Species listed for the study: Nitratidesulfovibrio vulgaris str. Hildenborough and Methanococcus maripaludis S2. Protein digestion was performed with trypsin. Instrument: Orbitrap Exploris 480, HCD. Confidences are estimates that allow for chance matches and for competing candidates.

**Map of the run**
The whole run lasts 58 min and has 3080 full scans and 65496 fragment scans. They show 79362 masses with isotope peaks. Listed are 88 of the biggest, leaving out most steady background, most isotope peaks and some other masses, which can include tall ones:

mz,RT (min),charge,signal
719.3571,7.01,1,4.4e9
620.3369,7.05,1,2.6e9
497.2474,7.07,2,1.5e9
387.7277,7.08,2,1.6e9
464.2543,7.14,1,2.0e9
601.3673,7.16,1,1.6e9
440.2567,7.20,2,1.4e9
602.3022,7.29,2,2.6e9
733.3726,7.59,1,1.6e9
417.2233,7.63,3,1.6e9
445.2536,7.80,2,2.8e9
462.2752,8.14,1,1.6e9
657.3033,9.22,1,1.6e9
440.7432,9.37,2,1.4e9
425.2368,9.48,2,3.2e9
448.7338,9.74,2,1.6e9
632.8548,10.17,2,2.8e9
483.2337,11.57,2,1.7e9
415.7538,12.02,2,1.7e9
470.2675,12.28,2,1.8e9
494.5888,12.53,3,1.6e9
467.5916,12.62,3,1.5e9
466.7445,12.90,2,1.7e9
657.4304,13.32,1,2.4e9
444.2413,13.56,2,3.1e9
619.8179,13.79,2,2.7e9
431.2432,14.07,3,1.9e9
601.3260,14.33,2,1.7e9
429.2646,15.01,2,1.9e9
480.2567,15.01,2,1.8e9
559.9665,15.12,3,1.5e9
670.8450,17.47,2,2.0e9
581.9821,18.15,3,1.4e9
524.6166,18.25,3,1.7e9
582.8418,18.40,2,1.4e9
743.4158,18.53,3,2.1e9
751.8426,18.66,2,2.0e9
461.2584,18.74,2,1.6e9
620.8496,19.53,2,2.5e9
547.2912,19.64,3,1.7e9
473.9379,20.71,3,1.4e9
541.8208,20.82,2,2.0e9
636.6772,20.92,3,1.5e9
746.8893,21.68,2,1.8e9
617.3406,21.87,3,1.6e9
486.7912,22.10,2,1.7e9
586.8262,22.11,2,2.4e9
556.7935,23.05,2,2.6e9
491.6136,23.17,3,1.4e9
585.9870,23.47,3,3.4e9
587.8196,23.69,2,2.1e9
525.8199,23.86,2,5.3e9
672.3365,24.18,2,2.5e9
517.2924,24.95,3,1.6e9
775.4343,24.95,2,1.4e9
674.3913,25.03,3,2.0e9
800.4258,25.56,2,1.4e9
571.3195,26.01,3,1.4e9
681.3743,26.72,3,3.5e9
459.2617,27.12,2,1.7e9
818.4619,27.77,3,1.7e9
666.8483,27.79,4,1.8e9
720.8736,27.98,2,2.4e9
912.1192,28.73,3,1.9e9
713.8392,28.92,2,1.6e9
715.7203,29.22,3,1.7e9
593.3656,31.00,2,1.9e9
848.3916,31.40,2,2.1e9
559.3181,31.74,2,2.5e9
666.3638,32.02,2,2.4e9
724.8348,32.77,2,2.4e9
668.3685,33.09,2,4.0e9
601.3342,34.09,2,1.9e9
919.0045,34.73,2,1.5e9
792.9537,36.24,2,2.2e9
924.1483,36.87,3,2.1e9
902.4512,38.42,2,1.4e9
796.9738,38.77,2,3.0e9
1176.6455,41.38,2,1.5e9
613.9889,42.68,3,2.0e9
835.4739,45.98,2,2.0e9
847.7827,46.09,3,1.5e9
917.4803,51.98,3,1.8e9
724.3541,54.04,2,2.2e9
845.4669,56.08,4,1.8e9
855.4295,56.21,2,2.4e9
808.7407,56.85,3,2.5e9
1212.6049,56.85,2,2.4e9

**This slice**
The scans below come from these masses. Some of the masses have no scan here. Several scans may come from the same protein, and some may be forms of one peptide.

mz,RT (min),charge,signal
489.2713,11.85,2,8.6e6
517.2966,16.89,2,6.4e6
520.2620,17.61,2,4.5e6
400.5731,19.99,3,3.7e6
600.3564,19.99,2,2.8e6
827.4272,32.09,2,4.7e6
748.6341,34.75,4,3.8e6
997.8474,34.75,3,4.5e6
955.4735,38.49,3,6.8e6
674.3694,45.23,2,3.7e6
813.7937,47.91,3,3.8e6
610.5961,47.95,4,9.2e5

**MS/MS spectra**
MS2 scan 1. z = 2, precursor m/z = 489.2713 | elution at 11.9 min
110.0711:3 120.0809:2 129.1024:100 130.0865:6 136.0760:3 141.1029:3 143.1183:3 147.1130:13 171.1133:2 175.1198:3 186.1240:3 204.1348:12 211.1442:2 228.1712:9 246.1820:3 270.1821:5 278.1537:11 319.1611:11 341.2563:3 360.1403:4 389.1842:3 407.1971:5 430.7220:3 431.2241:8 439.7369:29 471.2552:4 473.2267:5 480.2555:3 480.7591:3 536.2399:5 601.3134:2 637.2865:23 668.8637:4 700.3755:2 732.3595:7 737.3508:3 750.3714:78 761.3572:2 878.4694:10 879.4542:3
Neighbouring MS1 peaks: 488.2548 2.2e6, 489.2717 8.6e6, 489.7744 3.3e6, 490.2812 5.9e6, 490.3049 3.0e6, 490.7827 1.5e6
Assignment: VKLTEEMK
Certainty: confident
Interpreted peaks:
y1	147.1130
y2	278.1537
y3	407.1971
y4	536.2399
y5	637.2865
y6	750.3714
y7	878.4694
y7++	439.7369
b2	228.1712
b3	341.2563
y1-H2O	129.1024
y1-NH3	130.0865
y3-H2O	389.1842
y6-H2O	732.3595
y7-NH3++	431.2241
b2-NH3	211.1442
parent-NH3++	480.7591
internal TEE	360.1403
internal LTEE	473.2267

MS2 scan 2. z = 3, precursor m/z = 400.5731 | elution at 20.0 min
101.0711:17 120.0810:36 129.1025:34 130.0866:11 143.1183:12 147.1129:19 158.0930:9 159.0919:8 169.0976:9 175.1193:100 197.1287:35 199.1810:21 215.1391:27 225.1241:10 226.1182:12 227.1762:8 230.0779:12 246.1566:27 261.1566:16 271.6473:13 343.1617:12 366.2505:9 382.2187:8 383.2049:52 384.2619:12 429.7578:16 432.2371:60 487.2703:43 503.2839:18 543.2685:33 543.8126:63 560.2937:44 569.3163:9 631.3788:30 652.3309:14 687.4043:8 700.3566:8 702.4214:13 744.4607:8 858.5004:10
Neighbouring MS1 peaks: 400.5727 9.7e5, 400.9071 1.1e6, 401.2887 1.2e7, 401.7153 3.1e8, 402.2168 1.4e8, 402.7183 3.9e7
Assignment: ILDNLKIENK
Certainty: confident
Interpreted peaks:
y1	147.1129
y2	261.1566
y4	503.2839
y5	631.3788
y6	744.4607
y7	858.5004
y7++	429.7578
y8++	487.2703
y9++	543.8126
b2	227.1762
y1-H2O	129.1025
y1-NH3	130.0866
a2	199.1810
internal LDN	343.1617

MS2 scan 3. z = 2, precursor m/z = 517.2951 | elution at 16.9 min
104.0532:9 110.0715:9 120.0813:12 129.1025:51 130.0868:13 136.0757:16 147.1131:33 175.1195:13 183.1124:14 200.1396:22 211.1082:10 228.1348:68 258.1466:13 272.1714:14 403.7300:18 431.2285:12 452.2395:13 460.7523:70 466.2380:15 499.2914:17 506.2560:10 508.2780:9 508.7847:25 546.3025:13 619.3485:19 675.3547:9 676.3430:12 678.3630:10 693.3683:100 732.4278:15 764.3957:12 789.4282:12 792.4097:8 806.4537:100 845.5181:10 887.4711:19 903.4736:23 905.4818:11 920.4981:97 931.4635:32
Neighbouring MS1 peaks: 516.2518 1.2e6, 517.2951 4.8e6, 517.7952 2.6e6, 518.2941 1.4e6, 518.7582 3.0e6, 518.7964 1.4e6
Assignment: INIFRNEK
Certainty: fairly confident
Interpreted peaks:
y1	147.1131
y4	546.3025
y5	693.3683
y6	806.4537
y6++	403.7300
y7	920.4981
y7++	460.7523
b2	228.1348
b7	887.4711
y1-H2O	129.1025
y1-NH3	130.0868
y2-H2O	258.1466
y5-H2O	675.3547
y5-NH3	676.3430
y6-NH3	789.4282
y7-NH3	903.4736
y7-NH3++	452.2395
b2-NH3	211.1082
a2	200.1396
parent-NH3++	508.7847
imm. F	120.0813

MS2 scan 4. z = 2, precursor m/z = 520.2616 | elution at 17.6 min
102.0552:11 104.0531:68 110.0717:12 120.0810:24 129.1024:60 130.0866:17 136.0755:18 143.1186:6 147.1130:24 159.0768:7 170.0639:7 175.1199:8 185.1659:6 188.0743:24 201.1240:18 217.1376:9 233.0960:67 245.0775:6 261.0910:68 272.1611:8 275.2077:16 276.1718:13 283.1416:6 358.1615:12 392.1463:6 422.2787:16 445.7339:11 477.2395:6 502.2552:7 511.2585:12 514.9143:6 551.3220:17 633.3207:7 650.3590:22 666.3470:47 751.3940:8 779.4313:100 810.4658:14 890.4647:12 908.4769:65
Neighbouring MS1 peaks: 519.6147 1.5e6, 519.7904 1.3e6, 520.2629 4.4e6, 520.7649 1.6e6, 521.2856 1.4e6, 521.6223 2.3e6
Assignment: MEIDEFKK
Certainty: confident
Interpreted peaks:
y1	147.1130
y2	275.2077
y3	422.2787
y4	551.3220
y5	666.3470
y6	779.4313
y7	908.4769
b2	261.0910
y1-H2O	129.1024
y1-NH3	130.0866
y7-H2O	890.4647
y7-H2O++	445.7339
a2	233.0960
parent-H2O++	511.2585
internal DE	245.0775
internal FK	276.1718
internal EID	358.1615
internal DEF	392.1463
imm. E	102.0552
imm. M	104.0531
imm. F	120.0810

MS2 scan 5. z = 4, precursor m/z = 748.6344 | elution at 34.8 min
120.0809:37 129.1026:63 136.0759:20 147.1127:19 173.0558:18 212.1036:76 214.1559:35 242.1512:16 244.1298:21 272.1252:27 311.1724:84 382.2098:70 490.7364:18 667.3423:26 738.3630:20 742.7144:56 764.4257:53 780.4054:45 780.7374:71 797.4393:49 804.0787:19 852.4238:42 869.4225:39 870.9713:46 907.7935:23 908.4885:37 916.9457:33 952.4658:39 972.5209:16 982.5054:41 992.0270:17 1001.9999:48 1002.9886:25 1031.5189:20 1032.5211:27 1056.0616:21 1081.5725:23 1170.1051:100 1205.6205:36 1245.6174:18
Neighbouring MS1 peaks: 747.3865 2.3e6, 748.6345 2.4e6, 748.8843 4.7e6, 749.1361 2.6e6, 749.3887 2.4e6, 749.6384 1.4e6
Assignment: DGVPNVAPMGANQFVGDKLVISDNFMKK
Certainty: fairly confident
Interpreted peaks:
y1	147.1127
y7	869.4225
y8	982.5054
y9	1081.5725
y14++	797.4393
y15++	870.9713
y17++	992.0270
y19++	1056.0616
y21++	1170.1051
y21+++	780.4054
y22++	1205.6205
y22+++	804.0787
b2	173.0558
b3	272.1252
y1-H2O	129.1026
a3	244.1298
internal VPN	311.1724
internal PNVA	382.2098
imm. F	120.0809
y21+++ iso1	780.7374

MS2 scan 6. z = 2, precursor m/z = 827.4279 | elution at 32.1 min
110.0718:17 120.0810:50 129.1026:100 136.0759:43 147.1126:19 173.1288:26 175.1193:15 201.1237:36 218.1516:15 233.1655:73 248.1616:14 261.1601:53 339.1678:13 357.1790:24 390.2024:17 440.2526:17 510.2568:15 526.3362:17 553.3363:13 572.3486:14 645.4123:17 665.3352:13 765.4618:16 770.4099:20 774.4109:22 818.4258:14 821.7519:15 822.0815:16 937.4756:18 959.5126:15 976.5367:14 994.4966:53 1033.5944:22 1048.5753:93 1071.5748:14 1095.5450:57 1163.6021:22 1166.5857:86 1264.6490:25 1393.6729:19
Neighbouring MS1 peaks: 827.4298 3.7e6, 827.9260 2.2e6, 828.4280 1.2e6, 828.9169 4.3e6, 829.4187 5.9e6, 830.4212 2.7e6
Assignment: SLSSIATGYSDNLIGR
Certainty: confident
Interpreted peaks:
y1	175.1193
y5	572.3486
y7	774.4109
y8	937.4756
y9	994.4966
y10	1095.5450
y11	1166.5857
b2	201.1237
b4-H2O	357.1790
a2	173.1288
parent-H2O++	818.4258
imm. Y	136.0759

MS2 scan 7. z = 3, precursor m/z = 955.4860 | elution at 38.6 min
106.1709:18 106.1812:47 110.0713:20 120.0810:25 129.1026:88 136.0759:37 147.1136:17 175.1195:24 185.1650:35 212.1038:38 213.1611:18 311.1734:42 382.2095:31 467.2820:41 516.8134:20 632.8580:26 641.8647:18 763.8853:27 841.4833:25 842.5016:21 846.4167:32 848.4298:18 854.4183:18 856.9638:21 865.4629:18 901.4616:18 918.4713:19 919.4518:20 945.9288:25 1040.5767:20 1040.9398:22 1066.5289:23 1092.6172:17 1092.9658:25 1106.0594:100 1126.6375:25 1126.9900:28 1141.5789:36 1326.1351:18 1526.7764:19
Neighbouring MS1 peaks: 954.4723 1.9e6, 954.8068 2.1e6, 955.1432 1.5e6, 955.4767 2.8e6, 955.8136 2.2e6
Assignment: DGVPNVAPMGANQFVGDKLVISDNFMK isolated at M+1
Certainty: tentative
Interpreted peaks:
y1	147.1136
y7	854.4183
y20++	1106.0594
y21++	1141.5789
y1-H2O	129.1026
y16-NH3++	919.4518
imm. F	120.0810

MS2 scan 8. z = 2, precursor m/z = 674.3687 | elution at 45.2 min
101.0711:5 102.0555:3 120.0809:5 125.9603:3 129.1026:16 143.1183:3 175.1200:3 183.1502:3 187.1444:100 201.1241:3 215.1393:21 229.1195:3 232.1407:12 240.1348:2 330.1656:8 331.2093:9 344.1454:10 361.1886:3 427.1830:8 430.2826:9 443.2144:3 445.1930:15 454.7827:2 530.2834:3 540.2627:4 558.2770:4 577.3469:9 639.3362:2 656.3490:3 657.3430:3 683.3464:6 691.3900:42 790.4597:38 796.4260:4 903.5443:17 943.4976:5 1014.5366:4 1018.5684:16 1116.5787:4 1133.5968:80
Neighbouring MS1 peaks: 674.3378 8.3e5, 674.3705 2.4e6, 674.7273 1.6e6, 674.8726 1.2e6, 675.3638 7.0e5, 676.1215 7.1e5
Assignment: TIDDLVNFVVGR
Certainty: confident
Interpreted peaks:
y1	175.1200
y2	232.1407
y3	331.2093
y4	430.2826
y5	577.3469
y6	691.3900
y7	790.4597
y8	903.5443
y9	1018.5684
y10	1133.5968
b2	215.1393
b3	330.1656
b4	445.1930
b5	558.2770
b6	657.3430
b4-H2O	427.1830
b5-H2O	540.2627
b6-H2O	639.3362
a2	187.1444
a5	530.2834
internal ID-CO	201.1241
internal ID	229.1195
internal IDD	344.1454
internal VNF	361.1886
internal DDLV	443.2144
imm. F	120.0809

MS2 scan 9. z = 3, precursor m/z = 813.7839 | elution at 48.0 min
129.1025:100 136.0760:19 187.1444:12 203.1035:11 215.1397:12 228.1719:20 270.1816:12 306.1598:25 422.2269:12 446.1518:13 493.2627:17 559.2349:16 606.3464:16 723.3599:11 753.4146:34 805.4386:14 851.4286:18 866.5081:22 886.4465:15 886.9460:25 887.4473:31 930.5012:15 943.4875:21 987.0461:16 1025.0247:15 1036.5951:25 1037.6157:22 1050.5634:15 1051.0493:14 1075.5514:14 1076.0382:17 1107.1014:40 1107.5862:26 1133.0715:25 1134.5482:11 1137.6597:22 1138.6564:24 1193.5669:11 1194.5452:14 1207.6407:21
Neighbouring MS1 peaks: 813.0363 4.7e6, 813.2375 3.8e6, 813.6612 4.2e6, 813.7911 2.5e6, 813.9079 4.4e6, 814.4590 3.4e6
Assignment: VKLTEEMKTEITGLLFLATSSK
Certainty: fairly confident
Interpreted peaks:
y4	422.2269
y5	493.2627
y6	606.3464
y7	753.4146
y8	866.5081
y10	1036.5951
y11	1137.6597
b2	228.1719
y1-H2O	129.1025
y4-NH3++	203.1035
y11 iso1	1138.6564

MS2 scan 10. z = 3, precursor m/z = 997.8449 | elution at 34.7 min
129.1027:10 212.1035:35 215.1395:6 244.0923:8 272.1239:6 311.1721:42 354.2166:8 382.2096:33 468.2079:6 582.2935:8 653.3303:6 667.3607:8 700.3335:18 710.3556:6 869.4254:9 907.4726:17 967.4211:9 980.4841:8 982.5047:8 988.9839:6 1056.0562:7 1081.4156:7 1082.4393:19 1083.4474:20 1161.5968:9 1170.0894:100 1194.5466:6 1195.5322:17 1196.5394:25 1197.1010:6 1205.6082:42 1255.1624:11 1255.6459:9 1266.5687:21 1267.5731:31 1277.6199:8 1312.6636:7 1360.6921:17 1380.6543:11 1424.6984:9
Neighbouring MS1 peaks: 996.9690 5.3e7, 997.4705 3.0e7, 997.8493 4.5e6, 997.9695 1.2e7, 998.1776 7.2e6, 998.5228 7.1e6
Same neutral mass as scan 5, at another charge and at about the same time. Recurring here: that scan's b3, y7, y8, y19++, y21++ and y22++.
Assignment: DGVPNVAPMGANQFVGDKLVISDNFMKK
Certainty: fairly confident
Interpreted peaks:
y5	667.3607
y7	869.4254
y8	982.5047
y19++	1056.0562
y21++	1170.0894
y22++	1205.6082
y23++	1255.1624
y25++	1360.6921
y25+++	907.4726
b3	272.1239
b6	582.2935
b7	653.3303
y1-H2O	129.1027
y21-NH3++	1161.5968
y22-NH3++	1197.1010
b14-H2O	1380.6543
internal VPN	311.1721
internal PNVA	382.2096

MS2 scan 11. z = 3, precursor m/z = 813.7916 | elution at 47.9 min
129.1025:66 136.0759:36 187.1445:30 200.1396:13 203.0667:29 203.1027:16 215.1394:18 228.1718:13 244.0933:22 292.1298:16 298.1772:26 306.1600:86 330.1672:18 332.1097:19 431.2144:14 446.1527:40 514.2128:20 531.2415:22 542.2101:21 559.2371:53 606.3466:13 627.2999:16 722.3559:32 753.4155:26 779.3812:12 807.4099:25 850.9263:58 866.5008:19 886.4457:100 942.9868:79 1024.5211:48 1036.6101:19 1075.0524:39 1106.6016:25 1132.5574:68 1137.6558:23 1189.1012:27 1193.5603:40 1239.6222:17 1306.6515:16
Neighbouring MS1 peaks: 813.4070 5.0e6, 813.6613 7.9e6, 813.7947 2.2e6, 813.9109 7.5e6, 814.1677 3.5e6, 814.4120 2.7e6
The same precursor as scan 9 and at about the same time. Recurring here: scan 9's b2, y6, y7, y8, y10 and y11.
Assignment: VKLTEEMKTEITGLLFLATSSK
Certainty: fairly confident
Interpreted peaks:
y6	606.3466
y7	753.4155
y8	866.5008
y10	1036.6101
y11	1137.6558
y20++	1106.6016
b2	228.1718
y1-H2O	129.1025
y4-NH3++	203.1027
Likely also present: SDENLLTTLDTYLASGIHIGTQQKTEDMR [z=4] - b2 203.0667, y2 306.1600, b3 332.1097, b4 446.1527, b5 559.2371, y10 1193.5603, y11 1306.6515

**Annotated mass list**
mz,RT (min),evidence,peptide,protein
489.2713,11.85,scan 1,VKLTEEMK,Pyridoxamine 5'-phosphate oxidase N-terminal domain-containing protein (Q6LZK3)
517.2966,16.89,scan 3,INIFRNEK,-
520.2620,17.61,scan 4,MEIDEFKK,ubiX
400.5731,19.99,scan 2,ILDNLKIENK,ubiX
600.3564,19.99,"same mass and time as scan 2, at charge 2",ILDNLKIENK,ubiX
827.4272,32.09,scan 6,SLSSIATGYSDNLIGR,ubiX
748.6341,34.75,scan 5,DGVPNVAPMGANQFVGDKLVISDNFMKK,Pyridoxamine 5'-phosphate oxidase N-terminal domain-containing protein (Q6LZK3)
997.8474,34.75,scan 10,DGVPNVAPMGANQFVGDKLVISDNFMKK,Pyridoxamine 5'-phosphate oxidase N-terminal domain-containing protein (Q6LZK3)
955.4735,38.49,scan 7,DGVPNVAPMGANQFVGDKLVISDNFMK isolated at M+1 (uncertain),"Pyridoxamine 5'-phosphate oxidase N-terminal domain-containing protein (Q6LZK3), if the peptide is right"
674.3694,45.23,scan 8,TIDDLVNFVVGR,ubiX
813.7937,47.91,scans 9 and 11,VKLTEEMKTEITGLLFLATSSK,Pyridoxamine 5'-phosphate oxidase N-terminal domain-containing protein (Q6LZK3)
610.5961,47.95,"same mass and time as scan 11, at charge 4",VKLTEEMKTEITGLLFLATSSK,Pyridoxamine 5'-phosphate oxidase N-terminal domain-containing protein (Q6LZK3)

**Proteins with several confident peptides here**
- Scans 1, 5, 9, 10 and 11: 3 peptides of Pyridoxamine 5'-phosphate oxidase N-terminal domain-containing protein (MMP0624, Q6LZK3). These scans cover residues 2-51 of its 133 residues. Scan 7 may belong here too.
- Scans 2, 4, 6 and 8: 4 peptides of Flavin prenyltransferase UbiX (ubiX, Q6LX02). These scans cover residues 49-56, 90-105 and 157-178 of its 185 residues.